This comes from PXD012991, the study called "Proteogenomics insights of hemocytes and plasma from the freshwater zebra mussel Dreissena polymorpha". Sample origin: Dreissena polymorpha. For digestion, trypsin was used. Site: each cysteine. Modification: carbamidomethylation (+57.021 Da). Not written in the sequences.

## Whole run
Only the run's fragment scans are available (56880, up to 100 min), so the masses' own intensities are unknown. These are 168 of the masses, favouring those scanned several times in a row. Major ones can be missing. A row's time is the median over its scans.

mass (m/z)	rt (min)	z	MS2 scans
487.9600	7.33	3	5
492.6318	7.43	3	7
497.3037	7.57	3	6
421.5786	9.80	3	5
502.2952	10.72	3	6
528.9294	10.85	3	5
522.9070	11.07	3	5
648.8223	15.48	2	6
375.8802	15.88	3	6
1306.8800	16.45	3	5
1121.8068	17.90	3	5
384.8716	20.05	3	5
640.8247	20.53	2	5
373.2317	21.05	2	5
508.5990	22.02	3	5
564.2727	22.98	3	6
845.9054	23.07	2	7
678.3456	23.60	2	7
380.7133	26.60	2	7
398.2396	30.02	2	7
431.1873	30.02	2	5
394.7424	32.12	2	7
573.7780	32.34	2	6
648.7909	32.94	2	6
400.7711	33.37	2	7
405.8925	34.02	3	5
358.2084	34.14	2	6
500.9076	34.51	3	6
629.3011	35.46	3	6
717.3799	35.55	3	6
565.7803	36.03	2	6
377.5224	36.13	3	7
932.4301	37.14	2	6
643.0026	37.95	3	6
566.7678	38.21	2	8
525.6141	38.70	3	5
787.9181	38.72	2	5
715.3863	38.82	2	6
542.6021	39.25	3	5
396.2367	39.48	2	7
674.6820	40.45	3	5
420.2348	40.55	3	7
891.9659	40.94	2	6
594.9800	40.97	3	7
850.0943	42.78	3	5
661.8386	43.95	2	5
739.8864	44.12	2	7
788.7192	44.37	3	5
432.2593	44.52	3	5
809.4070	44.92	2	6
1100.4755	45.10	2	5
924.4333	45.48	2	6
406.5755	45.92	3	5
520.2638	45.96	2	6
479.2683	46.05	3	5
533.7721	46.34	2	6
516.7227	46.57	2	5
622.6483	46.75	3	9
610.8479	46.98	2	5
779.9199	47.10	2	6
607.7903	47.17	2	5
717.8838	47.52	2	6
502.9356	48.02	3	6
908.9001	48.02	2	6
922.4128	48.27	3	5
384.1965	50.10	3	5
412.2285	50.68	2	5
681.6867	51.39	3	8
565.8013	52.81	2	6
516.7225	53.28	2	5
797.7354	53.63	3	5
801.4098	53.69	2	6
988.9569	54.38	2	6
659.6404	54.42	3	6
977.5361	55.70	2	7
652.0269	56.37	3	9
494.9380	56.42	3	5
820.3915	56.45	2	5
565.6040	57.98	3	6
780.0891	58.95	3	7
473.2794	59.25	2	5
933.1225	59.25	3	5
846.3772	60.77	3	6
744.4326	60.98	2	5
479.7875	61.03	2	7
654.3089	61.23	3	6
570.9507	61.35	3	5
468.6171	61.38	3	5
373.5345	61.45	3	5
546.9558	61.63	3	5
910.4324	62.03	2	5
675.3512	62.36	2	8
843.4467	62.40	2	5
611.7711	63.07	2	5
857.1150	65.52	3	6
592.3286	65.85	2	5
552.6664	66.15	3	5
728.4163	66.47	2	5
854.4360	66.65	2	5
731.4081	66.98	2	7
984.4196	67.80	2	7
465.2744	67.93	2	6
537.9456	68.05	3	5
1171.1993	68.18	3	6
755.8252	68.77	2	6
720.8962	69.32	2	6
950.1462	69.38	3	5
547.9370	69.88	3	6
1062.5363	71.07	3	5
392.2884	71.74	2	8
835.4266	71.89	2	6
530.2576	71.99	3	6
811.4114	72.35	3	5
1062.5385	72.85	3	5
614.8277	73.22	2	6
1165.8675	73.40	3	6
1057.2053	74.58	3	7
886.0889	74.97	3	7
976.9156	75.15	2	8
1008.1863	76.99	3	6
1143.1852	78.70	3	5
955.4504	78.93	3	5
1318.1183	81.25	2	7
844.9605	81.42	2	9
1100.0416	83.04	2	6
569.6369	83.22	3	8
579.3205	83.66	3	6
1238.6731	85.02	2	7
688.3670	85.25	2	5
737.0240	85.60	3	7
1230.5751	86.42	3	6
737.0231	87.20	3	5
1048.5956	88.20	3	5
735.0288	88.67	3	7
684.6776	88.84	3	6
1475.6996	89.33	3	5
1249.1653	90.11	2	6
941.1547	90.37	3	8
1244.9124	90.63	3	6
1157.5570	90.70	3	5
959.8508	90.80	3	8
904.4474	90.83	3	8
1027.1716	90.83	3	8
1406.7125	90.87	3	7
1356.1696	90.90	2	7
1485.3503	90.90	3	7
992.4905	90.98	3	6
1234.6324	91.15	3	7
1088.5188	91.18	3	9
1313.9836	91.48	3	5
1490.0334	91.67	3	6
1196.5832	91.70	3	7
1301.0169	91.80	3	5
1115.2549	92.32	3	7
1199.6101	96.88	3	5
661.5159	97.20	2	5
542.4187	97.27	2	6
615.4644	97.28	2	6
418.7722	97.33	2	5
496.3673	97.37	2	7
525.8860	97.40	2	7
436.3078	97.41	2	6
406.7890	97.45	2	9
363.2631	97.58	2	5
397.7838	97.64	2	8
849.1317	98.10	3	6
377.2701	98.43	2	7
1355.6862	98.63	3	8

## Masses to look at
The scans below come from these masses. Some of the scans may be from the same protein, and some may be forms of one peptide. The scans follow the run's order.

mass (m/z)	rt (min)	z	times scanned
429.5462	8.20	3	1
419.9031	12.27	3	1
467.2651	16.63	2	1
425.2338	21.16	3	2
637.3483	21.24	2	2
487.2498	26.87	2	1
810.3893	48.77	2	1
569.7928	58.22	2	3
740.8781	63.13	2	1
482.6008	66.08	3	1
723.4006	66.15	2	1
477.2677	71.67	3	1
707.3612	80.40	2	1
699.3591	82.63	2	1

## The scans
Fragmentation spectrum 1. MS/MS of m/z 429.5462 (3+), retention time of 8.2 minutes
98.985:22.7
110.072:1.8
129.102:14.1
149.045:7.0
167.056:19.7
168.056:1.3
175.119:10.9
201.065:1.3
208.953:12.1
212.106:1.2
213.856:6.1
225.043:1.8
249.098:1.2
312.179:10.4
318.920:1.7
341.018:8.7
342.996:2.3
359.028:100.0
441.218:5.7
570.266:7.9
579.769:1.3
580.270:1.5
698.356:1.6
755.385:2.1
Ions assigned: -
Peptide: unidentified

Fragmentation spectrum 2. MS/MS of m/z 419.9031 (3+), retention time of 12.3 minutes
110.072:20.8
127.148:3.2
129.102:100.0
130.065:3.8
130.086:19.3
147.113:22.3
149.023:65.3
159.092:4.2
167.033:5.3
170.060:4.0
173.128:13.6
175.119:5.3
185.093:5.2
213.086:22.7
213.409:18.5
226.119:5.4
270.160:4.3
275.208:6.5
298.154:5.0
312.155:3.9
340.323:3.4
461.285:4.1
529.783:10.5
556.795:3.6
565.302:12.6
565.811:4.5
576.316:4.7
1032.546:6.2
Ions assigned:
m/z 147.113: y(1)+ +K
m/z 275.208: y(2)+ +K
m/z 461.285: y(3)+ +W
m/z 576.316: y(4)+ +D
m/z 1032.546: y(8)+
m/z 565.302: y(9)++ +P
m/z 129.102: y(1)-H2O+
m/z 130.086: y(1)-NH3+
m/z 556.795: y(9)-NH3++
m/z 312.155: int(PDV)
m/z 159.092: W immonium
Peptide: KPDVNKDWKK (prob. 99%)
From: ELMO domain-containing protein (DPMN_175949, A0A9D4E635)

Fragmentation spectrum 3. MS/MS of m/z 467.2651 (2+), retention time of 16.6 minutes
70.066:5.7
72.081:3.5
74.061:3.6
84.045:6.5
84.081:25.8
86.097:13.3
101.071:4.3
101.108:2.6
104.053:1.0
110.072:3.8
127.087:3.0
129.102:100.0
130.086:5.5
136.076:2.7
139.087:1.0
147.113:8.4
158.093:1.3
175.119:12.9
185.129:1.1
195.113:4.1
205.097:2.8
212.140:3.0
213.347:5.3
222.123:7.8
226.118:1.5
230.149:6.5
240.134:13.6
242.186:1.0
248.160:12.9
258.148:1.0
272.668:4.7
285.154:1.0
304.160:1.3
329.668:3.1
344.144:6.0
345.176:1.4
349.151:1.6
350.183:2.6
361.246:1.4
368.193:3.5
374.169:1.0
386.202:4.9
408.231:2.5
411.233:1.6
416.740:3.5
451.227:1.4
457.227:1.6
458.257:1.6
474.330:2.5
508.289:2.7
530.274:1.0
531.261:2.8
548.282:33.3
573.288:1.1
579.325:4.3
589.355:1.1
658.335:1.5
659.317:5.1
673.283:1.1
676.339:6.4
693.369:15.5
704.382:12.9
Ions assigned:
m/z 147.113: y(1)+ +K
m/z 248.160: y(2)+ +T
m/z 361.246: y(3)+ +I
m/z 474.330: y(4)+ +I
m/z 589.355: y(5)+ +D
m/z 704.382: y(6)+ +D
m/z 416.740: y(7)++ +K
m/z 230.149: b(2)+ +TK
m/z 345.176: b(3)+ +D
m/z 573.288: b(5)+ +DI
m/z 129.102: y(1)-H2O+
m/z 130.086: y(1)-NH3+
m/z 408.231: y(7)-NH3++
m/z 212.140: b(2)-H2O+
m/z 74.061: a(1)+
m/z 458.257: parent-H2O++
m/z 344.144: int(DDI)
m/z 457.227: int(DDII)
m/z 84.081: K-NH3 immonium
m/z 86.097: L/I immonium
m/z 101.108: K immonium
Peptide: TKDDIITK (prob. 99%)
From: Bacterial surface antigen (D15) domain-containing protein (DPMN_100312, A0A9D4R916)

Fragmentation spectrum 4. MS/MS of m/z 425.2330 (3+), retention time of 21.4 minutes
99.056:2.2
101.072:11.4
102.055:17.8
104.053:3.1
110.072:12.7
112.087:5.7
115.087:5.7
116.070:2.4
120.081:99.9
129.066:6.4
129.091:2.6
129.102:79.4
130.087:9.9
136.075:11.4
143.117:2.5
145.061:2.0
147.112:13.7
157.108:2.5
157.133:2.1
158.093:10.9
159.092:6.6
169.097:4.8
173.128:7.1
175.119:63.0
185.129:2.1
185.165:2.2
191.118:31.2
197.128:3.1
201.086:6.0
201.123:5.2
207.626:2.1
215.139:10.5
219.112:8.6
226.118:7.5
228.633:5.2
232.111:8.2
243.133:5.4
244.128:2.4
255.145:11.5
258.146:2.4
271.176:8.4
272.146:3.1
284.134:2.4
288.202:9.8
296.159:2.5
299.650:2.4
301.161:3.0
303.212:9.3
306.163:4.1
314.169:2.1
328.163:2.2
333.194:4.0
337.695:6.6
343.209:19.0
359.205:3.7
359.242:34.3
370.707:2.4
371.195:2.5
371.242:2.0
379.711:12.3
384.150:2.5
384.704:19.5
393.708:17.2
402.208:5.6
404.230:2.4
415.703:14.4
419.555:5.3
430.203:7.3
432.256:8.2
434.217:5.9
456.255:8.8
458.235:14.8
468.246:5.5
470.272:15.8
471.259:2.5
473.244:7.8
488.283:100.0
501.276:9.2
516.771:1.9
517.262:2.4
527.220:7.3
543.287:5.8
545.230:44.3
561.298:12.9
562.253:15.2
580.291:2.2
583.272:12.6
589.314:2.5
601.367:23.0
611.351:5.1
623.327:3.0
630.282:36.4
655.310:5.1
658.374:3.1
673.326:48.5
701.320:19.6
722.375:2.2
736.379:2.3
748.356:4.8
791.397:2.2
Ions assigned:
m/z 175.119: y(1)+ +R
m/z 288.202: y(2)+ +L
m/z 359.242: y(3)+ +A
m/z 488.283: y(4)+ +E
m/z 601.367: y(5)+ +I
m/z 145.061: b(2)+ +GS
m/z 301.161: b(3)+ +R
m/z 430.203: b(4)+ +E
m/z 545.230: b(5)+ +D
m/z 673.326: b(6)+ +K
m/z 393.708: b(7)++ +I
m/z 458.235: b(8)++ +E
m/z 157.108: y(1)-H2O+
m/z 158.093: y(1)-NH3+
m/z 271.176: y(2)-NH3+
m/z 470.272: y(4)-H2O+
m/z 471.259: y(4)-NH3+
m/z 284.134: b(3)-NH3+
m/z 527.220: b(5)-H2O+
m/z 655.310: b(6)-H2O+
m/z 328.163: b(6)-H2O++
m/z 384.704: b(7)-H2O++
m/z 402.208: a(4)+
m/z 419.555: parent-NH3+++
m/z 296.159: int(IEA-H2O)
m/z 314.169: int(IEA)
m/z 102.055: E immonium
m/z 112.087: R-NH3 immonium
Peptide: GSREDKIEALR (prob. 99%)
From: ELMO domain-containing protein (DPMN_175949, A0A9D4E635)

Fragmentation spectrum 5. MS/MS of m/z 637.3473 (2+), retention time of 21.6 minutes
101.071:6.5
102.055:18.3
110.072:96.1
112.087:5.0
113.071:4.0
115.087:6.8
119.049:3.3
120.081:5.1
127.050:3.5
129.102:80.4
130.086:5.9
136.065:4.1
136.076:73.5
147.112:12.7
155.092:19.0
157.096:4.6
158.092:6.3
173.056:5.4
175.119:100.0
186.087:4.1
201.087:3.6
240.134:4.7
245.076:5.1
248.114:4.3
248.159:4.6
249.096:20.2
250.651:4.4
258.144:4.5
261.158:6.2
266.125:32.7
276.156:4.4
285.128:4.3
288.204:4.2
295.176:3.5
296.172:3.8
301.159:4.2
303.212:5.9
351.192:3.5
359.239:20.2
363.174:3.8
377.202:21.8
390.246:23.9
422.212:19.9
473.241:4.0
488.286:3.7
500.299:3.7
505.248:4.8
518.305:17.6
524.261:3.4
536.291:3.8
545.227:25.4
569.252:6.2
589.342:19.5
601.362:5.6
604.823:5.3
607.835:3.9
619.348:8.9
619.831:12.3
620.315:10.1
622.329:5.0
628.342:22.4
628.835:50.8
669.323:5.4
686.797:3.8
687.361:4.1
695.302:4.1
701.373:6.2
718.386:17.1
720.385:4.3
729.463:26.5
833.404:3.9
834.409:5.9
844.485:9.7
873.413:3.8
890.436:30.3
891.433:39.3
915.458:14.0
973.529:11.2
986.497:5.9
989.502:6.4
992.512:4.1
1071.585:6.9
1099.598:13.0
The same neutral mass as scan 4, in a different charge state and at about the same time. Recurring here: scan 4's b(3)+, b(5)+, y(1)+, y(2)+, y(3)+, y(4)+ and y(5)+.
Ions assigned:
m/z 175.119: y(1)+ +R
m/z 288.204: y(2)+ +L
m/z 359.239: y(3)+ +A
m/z 488.286: y(4)+ +E
m/z 601.362: y(5)+ +I
m/z 729.463: y(6)+ +K
m/z 844.485: y(7)+ +D
m/z 973.529: y(8)+ +E
m/z 301.159: b(3)+ +GSR
m/z 545.227: b(5)+ +ED
m/z 915.458: b(8)+ +KIE
m/z 986.497: b(9)+ +A
m/z 158.092: y(1)-NH3+
m/z 127.050: b(2)-H2O+
m/z 628.342: parent-H2O++
m/z 628.835: parent-NH3++
m/z 102.055: E immonium
m/z 112.087: R-NH3 immonium
Peptide: GSREDKIEALR (prob. 99%)
From: ELMO domain-containing protein (DPMN_175949, A0A9D4E635)

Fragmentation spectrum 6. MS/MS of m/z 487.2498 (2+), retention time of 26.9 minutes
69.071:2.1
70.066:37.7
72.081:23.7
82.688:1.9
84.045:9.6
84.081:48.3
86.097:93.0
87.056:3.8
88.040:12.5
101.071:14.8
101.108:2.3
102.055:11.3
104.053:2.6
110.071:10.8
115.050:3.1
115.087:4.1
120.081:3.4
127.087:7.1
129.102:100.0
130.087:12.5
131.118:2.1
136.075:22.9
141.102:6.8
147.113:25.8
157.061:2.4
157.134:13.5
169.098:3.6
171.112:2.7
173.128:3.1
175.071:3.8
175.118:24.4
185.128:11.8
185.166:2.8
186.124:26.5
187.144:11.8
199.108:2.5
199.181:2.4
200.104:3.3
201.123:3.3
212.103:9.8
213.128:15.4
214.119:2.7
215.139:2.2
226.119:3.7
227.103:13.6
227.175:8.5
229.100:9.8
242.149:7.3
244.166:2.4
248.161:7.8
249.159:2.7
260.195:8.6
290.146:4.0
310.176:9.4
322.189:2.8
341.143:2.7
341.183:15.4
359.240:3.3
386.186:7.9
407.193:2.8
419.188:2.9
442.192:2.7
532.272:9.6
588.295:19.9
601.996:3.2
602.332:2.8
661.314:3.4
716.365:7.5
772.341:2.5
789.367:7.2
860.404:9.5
Ions assigned:
m/z 175.118: y(1)+ +R
m/z 290.146: y(2)+ +D
m/z 419.188: y(3)+ +E
m/z 532.272: y(4)+ +L
m/z 661.314: y(5)+ +E
m/z 789.367: y(6)+ +Q
m/z 860.404: y(7)+ +A
m/z 185.128: b(2)+ +IA
m/z 772.341: y(6)-NH3+
m/z 386.186: y(6)-H2O++
m/z 157.134: a(2)+
m/z 84.045: E-H2O immonium
m/z 86.097: L/I immonium
m/z 88.040: D immonium
m/z 101.071: Q immonium
m/z 102.055: E immonium
Peptide: IAQELEDR (prob. 99%)
From: G-protein-signaling modulator 2 (DPMN_146473, A0A9D4FAD3)

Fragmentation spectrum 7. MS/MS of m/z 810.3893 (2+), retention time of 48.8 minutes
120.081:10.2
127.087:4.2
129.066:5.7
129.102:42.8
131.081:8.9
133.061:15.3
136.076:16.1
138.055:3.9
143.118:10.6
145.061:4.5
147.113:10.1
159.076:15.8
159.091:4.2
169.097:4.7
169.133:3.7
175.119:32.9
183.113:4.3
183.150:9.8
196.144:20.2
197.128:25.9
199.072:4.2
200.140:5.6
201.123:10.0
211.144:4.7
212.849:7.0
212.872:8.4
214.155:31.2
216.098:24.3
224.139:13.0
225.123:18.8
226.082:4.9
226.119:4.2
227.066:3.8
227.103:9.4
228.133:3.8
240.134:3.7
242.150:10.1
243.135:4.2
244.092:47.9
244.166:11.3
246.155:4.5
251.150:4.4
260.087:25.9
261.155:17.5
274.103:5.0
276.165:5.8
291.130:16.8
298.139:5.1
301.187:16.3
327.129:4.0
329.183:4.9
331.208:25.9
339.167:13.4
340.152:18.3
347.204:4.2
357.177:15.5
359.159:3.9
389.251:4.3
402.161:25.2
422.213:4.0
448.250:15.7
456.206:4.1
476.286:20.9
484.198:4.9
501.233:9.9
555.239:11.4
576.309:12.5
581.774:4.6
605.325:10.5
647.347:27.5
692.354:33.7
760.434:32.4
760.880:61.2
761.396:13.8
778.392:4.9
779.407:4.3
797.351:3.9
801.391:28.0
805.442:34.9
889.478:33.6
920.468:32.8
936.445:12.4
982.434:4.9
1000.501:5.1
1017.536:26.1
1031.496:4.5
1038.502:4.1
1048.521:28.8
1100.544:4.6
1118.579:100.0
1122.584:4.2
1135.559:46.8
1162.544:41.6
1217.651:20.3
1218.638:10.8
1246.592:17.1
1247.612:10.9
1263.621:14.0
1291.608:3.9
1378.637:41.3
Ions assigned:
m/z 175.119: y(1)+ +R
m/z 276.165: y(2)+ +T
m/z 389.251: y(3)+ +L
m/z 476.286: y(4)+ +S
m/z 605.325: y(5)+ +E
m/z 692.354: y(6)+ +S
m/z 805.442: y(7)+ +L
m/z 920.468: y(8)+ +D
m/z 1048.521: y(9)+ +Q
m/z 1135.559: y(10)+ +S
m/z 1263.621: y(11)+ +Q
m/z 1378.637: y(12)+ +D
m/z 242.150: b(2)+ +QL
m/z 357.177: b(3)+ +D
m/z 1031.496: y(9)-NH3+
m/z 1246.592: y(11)-NH3+
m/z 224.139: b(2)-H2O+
m/z 225.123: b(2)-NH3+
m/z 339.167: b(3)-H2O+
m/z 340.152: b(3)-NH3+
m/z 555.239: b(5)-NH3+
m/z 214.155: a(2)+
m/z 329.183: a(3)+
m/z 801.391: parent-H2O++
Peptide: QLDQSQDLSESLTR (prob. 90%)
From: Rab-GAP TBC domain-containing protein (DPMN_067863, A0A9D3YW17)

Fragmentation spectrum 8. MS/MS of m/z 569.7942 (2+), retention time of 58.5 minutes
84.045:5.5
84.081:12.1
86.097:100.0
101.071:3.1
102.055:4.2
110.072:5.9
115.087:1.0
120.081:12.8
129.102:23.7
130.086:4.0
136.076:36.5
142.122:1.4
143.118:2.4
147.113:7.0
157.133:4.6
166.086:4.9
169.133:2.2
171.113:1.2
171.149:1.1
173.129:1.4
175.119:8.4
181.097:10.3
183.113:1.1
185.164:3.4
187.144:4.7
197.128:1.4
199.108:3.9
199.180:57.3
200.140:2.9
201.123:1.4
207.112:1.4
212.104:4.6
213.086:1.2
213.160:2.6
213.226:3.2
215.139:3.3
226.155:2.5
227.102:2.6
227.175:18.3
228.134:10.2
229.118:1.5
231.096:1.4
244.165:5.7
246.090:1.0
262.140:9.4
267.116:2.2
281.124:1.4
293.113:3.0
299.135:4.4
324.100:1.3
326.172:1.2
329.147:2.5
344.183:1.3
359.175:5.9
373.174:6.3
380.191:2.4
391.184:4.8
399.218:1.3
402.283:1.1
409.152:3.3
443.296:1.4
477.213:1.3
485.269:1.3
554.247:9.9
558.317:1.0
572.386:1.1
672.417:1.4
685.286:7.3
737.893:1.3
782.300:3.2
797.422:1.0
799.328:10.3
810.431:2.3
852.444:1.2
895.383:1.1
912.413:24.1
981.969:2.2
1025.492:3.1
Ions assigned:
m/z 147.113: y(1)+ +K
m/z 262.140: y(2)+ +D
m/z 391.184: y(3)+ +E
m/z 554.247: y(4)+ +Y
m/z 685.286: y(5)+ +M
m/z 799.328: y(6)+ +N
m/z 912.413: y(7)+ +L
m/z 1025.492: y(8)+ +I
m/z 227.175: b(2)+ +LI
m/z 129.102: y(1)-H2O+
m/z 130.086: y(1)-NH3+
m/z 373.174: y(3)-H2O+
m/z 782.300: y(6)-NH3+
m/z 895.383: y(7)-NH3+
m/z 199.180: a(2)+
m/z 200.140: int(LN-CO)
m/z 228.134: int(LN)
m/z 246.090: int(NM)
m/z 293.113: int(YE)
m/z 359.175: int(LNM)
m/z 409.152: int(NMY)
m/z 84.045: E-H2O immonium
m/z 84.081: K-NH3 immonium
m/z 86.097: L/I immonium
m/z 102.055: E immonium
m/z 136.076: Y immonium
Peptide: LILNMYEDK (prob. 99%)
From: ELMO domain-containing protein (DPMN_175949, A0A9D4E635)

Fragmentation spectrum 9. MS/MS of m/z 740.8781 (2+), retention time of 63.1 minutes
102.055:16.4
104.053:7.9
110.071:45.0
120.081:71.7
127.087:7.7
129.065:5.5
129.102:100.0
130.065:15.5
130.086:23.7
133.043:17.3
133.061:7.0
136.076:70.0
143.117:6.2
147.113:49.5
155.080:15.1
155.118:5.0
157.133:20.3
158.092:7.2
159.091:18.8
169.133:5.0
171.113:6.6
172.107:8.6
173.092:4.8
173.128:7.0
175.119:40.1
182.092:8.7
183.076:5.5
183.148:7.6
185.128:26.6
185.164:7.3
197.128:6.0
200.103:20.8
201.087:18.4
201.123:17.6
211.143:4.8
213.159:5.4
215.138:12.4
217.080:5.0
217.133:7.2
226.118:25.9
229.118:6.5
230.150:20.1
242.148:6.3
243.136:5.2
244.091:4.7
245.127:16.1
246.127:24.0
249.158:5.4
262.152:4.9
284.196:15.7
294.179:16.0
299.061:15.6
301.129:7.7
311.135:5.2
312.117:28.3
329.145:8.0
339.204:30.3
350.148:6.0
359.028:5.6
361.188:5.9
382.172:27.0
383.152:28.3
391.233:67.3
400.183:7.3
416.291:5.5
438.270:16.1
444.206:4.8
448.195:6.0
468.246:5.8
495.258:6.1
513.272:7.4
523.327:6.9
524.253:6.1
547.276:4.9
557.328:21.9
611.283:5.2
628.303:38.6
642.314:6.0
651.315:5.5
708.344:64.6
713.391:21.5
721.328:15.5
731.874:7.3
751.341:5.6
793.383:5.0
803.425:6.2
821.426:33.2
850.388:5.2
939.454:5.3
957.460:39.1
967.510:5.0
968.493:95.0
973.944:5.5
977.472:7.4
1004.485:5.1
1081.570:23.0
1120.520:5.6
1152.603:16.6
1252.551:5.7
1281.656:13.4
Ions assigned:
m/z 175.119: y(1)+ +R
m/z 651.315: y(6)+
m/z 708.344: y(7)+ +G
m/z 821.426: y(8)+ +I
m/z 968.493: y(9)+ +F
m/z 1081.570: y(10)+ +I
m/z 1152.603: y(11)+ +A
m/z 1281.656: y(12)+ +E
m/z 200.103: b(2)+ +QA
m/z 329.145: b(3)+ +E
m/z 400.183: b(4)+ +A
m/z 513.272: b(5)+ +I
m/z 158.092: y(1)-NH3+
m/z 803.425: y(8)-H2O+
m/z 182.092: b(2)-H2O+
m/z 183.076: b(2)-NH3+
m/z 311.135: b(3)-H2O+
m/z 312.117: b(3)-NH3+
m/z 382.172: b(4)-H2O+
m/z 383.152: b(4)-NH3+
m/z 495.258: b(5)-H2O+
m/z 172.107: a(2)+
m/z 731.874: parent-H2O++
m/z 102.055: E immonium
m/z 120.081: F immonium
Peptide: QAEAIFIGGGNTFR (prob. 99%)
From: dipeptidase E (DPMN_193428, A0A9D4B5M2)

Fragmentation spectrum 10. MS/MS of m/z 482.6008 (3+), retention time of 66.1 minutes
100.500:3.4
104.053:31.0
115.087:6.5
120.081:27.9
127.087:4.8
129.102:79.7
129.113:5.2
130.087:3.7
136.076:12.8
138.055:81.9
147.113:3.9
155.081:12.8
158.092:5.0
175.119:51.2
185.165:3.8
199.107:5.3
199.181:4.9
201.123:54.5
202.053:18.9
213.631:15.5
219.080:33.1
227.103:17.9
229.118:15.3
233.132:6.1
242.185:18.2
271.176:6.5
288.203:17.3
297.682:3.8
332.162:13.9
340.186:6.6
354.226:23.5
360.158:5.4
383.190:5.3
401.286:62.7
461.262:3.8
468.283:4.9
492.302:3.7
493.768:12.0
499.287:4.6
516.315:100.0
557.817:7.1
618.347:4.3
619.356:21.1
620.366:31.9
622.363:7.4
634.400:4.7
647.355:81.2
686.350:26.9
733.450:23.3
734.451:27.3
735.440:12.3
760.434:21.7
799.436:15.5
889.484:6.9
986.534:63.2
Ions assigned:
m/z 175.119: y(1)+ +R
m/z 288.203: y(2)+ +I
m/z 401.286: y(3)+ +L
m/z 516.315: y(4)+ +D
m/z 647.355: y(5)+ +M
m/z 760.434: y(6)+ +I
m/z 889.484: y(7)+ +E
m/z 986.534: y(8)+ +P
m/z 493.768: y(8)++
m/z 557.817: y(9)++ +K
m/z 219.080: b(2)+ +AM[Oxidation]
m/z 332.162: b(3)+ +L
m/z 686.350: b(6)+ +KPE
m/z 799.436: b(7)+ +I
m/z 158.092: y(1)-NH3+
m/z 271.176: y(2)-NH3+
m/z 499.287: y(4)-NH3+
m/z 155.081: b(2)-CH4SO+
m/z 735.440: b(7)-CH4SO+
m/z 199.107: int(PE-CO)
m/z 201.123: int(DL-CO)
m/z 227.103: int(PE)
m/z 229.118: int(DL)
m/z 242.185: int(LK)
m/z 340.186: int(PEI)
m/z 360.158: int(IMD)
m/z 468.283: int(LKPE)
m/z 104.053: M immonium
m/z 129.113: R immonium
Peptide: AM[Oxidation]LKPEIMDLIR (prob. 99%)
From: ELMO domain-containing protein (DPMN_175949, A0A9D4E635)

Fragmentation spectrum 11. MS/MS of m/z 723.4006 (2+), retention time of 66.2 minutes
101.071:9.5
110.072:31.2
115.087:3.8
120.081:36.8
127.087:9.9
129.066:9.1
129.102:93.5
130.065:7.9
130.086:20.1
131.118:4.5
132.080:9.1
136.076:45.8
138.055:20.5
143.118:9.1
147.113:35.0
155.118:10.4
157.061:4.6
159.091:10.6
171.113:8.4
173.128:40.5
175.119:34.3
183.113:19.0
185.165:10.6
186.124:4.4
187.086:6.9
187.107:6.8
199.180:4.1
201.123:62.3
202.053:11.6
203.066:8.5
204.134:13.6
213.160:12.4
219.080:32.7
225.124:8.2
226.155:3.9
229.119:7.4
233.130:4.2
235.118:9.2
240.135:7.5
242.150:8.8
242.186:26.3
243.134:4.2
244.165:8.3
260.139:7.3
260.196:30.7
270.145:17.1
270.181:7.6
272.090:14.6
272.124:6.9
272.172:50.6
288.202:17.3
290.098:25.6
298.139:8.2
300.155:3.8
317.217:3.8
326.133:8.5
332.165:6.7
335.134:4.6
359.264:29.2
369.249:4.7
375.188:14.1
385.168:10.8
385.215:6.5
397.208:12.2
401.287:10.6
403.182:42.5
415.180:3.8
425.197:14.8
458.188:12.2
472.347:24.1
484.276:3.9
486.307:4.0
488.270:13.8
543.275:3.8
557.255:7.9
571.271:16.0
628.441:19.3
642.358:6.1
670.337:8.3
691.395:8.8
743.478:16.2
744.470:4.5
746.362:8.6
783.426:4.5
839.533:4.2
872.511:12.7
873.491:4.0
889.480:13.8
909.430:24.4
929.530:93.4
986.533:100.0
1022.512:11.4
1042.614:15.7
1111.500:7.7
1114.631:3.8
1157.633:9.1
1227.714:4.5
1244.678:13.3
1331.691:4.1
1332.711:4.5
The same neutral mass as scan 10, at another charge and at about the same time. Recurring here: that scan's b(2)+, b(3)+, y(1)+, y(2)+, y(3)+, y(7)+ and y(8)+.
Ions assigned:
m/z 175.119: y(1)+ +R
m/z 288.202: y(2)+ +I
m/z 401.287: y(3)+ +L
m/z 889.480: y(7)+
m/z 986.533: y(8)+ +P
m/z 1114.631: y(9)+ +K
m/z 1227.714: y(10)+ +L
m/z 219.080: b(2)+ +AM[Oxidation]
m/z 332.165: b(3)+ +L
m/z 691.395: parent-CH4SO++
Peptide: AM[Oxidation]LKPEIMDLIR (prob. 80%)
From: ELMO domain-containing protein (DPMN_175949, A0A9D4E635), if the peptide is right

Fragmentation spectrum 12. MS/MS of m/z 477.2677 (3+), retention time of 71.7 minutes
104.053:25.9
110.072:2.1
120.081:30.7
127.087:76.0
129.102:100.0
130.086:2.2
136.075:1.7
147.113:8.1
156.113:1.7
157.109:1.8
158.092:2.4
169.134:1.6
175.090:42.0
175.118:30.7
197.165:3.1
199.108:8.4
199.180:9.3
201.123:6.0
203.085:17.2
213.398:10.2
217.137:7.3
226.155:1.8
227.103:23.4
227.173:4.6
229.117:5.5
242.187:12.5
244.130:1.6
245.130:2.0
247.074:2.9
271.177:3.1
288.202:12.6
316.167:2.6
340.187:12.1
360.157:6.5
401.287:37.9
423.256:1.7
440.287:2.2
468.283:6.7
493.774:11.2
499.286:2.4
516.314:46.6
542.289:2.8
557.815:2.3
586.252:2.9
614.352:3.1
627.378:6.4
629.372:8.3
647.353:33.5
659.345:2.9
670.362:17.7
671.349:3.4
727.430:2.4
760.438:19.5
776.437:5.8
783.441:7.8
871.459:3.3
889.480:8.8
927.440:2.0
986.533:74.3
Against scan 10, the neutral mass is about 16.00 Da lighter. Shared peaks include that scan's y(3)+, y(4)+, y(5)+, y(6)+, y(7)+, y(8)+, y(8)++ and y(9)++. Moved by the same mass: scan 10's b(2)+ to 203.085, b(3)+ to 316.167, b(6)+ to 670.362, b(7)+ to 783.441.
Ions assigned:
m/z 175.118: y(1)+ +R
m/z 288.202: y(2)+ +I
m/z 401.287: y(3)+ +L
m/z 516.314: y(4)+ +D
m/z 647.353: y(5)+ +M
m/z 760.438: y(6)+ +I
m/z 889.480: y(7)+ +E
m/z 986.533: y(8)+ +P
m/z 493.774: y(8)++
m/z 557.815: y(9)++ +K
m/z 203.085: b(2)+ +AM
m/z 316.167: b(3)+ +L
m/z 670.362: b(6)+ +KPE
m/z 783.441: b(7)+ +I
m/z 157.109: y(1)-H2O+
m/z 158.092: y(1)-NH3+
m/z 271.177: y(2)-NH3+
m/z 499.286: y(4)-NH3+
m/z 175.090: a(2)+
m/z 199.108: int(PE-CO)
m/z 199.180: int(LI-CO)
m/z 201.123: int(DL-CO)
m/z 217.137: int(ML-CO)
m/z 226.155: int(KP)
m/z 227.103: int(PE)
m/z 227.173: int(LI)
m/z 229.117: int(DL)
m/z 242.187: int(LK)
m/z 245.130: int(ML)
m/z 247.074: int(MD)
m/z 340.187: int(PEI)
m/z 360.157: int(IMD)
m/z 468.283: int(LKPE)
m/z 586.252: int(PEIMD)
m/z 104.053: M immonium
Peptide: AMLKPEIMDLIR (prob. 99%)
From: ELMO domain-containing protein (DPMN_175949, A0A9D4E635)

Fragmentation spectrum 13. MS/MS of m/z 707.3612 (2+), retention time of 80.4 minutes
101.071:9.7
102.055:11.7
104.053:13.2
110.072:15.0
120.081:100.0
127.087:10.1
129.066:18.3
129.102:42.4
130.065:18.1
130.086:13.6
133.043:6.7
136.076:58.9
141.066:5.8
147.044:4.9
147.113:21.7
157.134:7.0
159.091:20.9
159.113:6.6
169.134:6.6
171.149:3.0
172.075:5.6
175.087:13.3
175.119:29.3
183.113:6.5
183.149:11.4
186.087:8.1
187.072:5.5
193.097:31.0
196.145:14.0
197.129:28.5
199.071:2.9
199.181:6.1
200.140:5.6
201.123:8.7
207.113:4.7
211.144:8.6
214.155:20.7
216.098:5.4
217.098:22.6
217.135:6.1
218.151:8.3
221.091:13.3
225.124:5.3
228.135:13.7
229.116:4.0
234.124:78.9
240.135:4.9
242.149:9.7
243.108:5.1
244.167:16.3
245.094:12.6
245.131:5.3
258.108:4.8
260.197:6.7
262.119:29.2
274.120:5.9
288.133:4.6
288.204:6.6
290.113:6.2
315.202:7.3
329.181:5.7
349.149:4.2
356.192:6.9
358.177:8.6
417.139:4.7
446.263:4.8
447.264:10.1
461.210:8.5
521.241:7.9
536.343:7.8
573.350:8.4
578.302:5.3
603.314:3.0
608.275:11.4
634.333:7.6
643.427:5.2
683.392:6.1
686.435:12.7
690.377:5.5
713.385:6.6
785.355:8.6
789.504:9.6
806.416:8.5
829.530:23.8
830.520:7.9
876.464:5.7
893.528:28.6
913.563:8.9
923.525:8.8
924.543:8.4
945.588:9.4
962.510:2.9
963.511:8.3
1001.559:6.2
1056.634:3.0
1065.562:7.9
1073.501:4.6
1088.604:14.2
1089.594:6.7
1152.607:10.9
Ions assigned:
m/z 147.113: y(1)+ +K
m/z 260.197: y(2)+ +L
m/z 536.343: y(4)+ +YL
m/z 683.392: y(5)+ +M[Oxidation]
m/z 893.528: y(7)+ +PL
m/z 447.264: y(7)++
m/z 1065.562: y(9)+ +GD
m/z 1152.607: y(10)+ +S
m/z 262.119: b(2)+ +NF
m/z 349.149: b(3)+ +S
m/z 129.102: y(1)-H2O+
m/z 130.086: y(1)-NH3+
m/z 1088.604: y(10)-CH4SO+
m/z 245.094: b(2)-NH3+
m/z 234.124: a(2)+
m/z 358.177: int(PLM[Oxidation])
m/z 521.241: int(PLM[Oxidation]Y)
m/z 634.333: int(PLM[Oxidation]YL)
m/z 104.053: M immonium
m/z 120.081: F immonium
m/z 136.076: Y immonium
Peptide: NFSGDPLM[Oxidation]YLLK (prob. 99%)
From: ELMO domain-containing protein (DPMN_175949, A0A9D4E635)

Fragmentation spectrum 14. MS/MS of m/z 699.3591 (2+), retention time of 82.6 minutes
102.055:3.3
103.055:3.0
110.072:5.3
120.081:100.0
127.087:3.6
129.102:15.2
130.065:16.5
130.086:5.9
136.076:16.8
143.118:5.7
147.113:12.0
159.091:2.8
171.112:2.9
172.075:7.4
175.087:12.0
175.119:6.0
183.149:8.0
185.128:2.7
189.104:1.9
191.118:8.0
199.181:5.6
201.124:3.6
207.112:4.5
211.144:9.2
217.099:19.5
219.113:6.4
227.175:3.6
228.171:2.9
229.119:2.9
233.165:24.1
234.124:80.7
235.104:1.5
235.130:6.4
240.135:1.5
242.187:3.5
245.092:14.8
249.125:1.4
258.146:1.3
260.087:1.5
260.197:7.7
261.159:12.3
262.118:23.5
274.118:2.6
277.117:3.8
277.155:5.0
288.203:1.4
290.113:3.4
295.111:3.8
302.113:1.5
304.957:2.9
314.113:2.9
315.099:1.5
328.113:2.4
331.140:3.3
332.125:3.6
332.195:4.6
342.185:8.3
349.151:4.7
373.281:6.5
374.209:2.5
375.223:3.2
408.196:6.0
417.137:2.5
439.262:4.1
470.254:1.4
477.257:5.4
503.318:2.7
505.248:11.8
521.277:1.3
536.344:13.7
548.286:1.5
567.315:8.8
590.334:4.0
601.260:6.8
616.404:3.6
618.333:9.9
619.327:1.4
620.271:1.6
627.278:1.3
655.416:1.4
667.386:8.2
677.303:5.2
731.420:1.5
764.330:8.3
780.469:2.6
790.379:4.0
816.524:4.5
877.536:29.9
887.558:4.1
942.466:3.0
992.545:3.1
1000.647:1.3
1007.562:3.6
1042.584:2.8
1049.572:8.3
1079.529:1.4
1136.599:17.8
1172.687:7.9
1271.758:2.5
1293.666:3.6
Compared with scan 13, the neutral mass is about 16.00 Da lighter. Recurring here: scan 13's b(2)+, b(3)+, y(1)+, y(2)+ and y(4)+. Moved by the same mass, divided by the ion's charge: that scan's y(5)+ to 667.386, y(7)++ to 439.262, y(9)+ to 1049.572, y(10)+ to 1136.599.
Ions assigned:
m/z 147.113: y(1)+ +K
m/z 260.197: y(2)+ +L
m/z 373.281: y(3)+ +L
m/z 536.344: y(4)+ +Y
m/z 667.386: y(5)+ +M
m/z 780.469: y(6)+ +L
m/z 439.262: y(7)++ +P
m/z 992.545: y(8)+ +D
m/z 1049.572: y(9)+ +G
m/z 1136.599: y(10)+ +S
m/z 262.118: b(2)+ +NF
m/z 349.151: b(3)+ +S
m/z 129.102: y(1)-H2O+
m/z 130.086: y(1)-NH3+
m/z 242.187: y(2)-H2O+
m/z 245.092: b(2)-NH3+
m/z 331.140: b(3)-H2O+
m/z 332.125: b(3)-NH3+
m/z 234.124: a(2)+
m/z 183.149: int(PL-CO)
m/z 199.181: int(LL-CO)
m/z 211.144: int(PL)
m/z 227.175: int(LL)
m/z 260.087: int(SGD)
m/z 277.155: int(YL)
m/z 295.111: int(MY)
m/z 342.185: int(PLM)
m/z 408.196: int(LMY)
m/z 505.248: int(PLMY)
m/z 521.277: int(LMYL)
m/z 618.333: int(PLMYL)
m/z 731.420: int(PLMYLL)
m/z 120.081: F immonium
m/z 136.076: Y immonium
m/z 235.130: a(2)+ isotope
Peptide: NFSGDPLMYLLK (prob. 99%)
From: ELMO domain-containing protein (DPMN_175949, A0A9D4E635)

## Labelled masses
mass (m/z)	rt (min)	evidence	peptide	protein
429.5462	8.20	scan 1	unknown	-
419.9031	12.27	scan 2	KPDVNKDWKK	ELMO domain-containing protein (A0A9D4E635)
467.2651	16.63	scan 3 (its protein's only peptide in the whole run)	TKDDIITK	Bacterial surface antigen (D15) domain-containing protein (A0A9D4R916) (rests on one peptide)
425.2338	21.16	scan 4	GSREDKIEALR	ELMO domain-containing protein (A0A9D4E635)
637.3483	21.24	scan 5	GSREDKIEALR	ELMO domain-containing protein (A0A9D4E635)
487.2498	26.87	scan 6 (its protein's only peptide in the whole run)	IAQELEDR	G-protein-signaling modulator 2 (A0A9D4FAD3) (rests on one peptide)
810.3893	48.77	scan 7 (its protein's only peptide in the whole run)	QLDQSQDLSESLTR	Rab-GAP TBC domain-containing protein (A0A9D3YW17) (rests on one peptide)
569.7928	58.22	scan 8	LILNMYEDK	ELMO domain-containing protein (A0A9D4E635)
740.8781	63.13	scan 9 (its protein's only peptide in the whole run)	QAEAIFIGGGNTFR	dipeptidase E (A0A9D4B5M2) (rests on one peptide)
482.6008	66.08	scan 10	AM[Oxidation]LKPEIMDLIR	ELMO domain-containing protein (A0A9D4E635)
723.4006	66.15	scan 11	AM[Oxidation]LKPEIMDLIR (uncertain)	ELMO domain-containing protein (A0A9D4E635), if the peptide is right
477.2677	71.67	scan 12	AMLKPEIMDLIR	ELMO domain-containing protein (A0A9D4E635)
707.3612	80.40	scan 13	NFSGDPLM[Oxidation]YLLK	ELMO domain-containing protein (A0A9D4E635)
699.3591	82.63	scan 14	NFSGDPLMYLLK	ELMO domain-containing protein (A0A9D4E635)

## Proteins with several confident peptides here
- Scans 2, 4, 5, 8, 10, 12, 13 and 14: 5 peptides of ELMO domain-containing protein (DPMN_175949, A0A9D4E635). These scans cover residues 88-98, 132-143, 282-290, 334-343 and 527-538 of its 667 residues. Scan 11 may belong here too.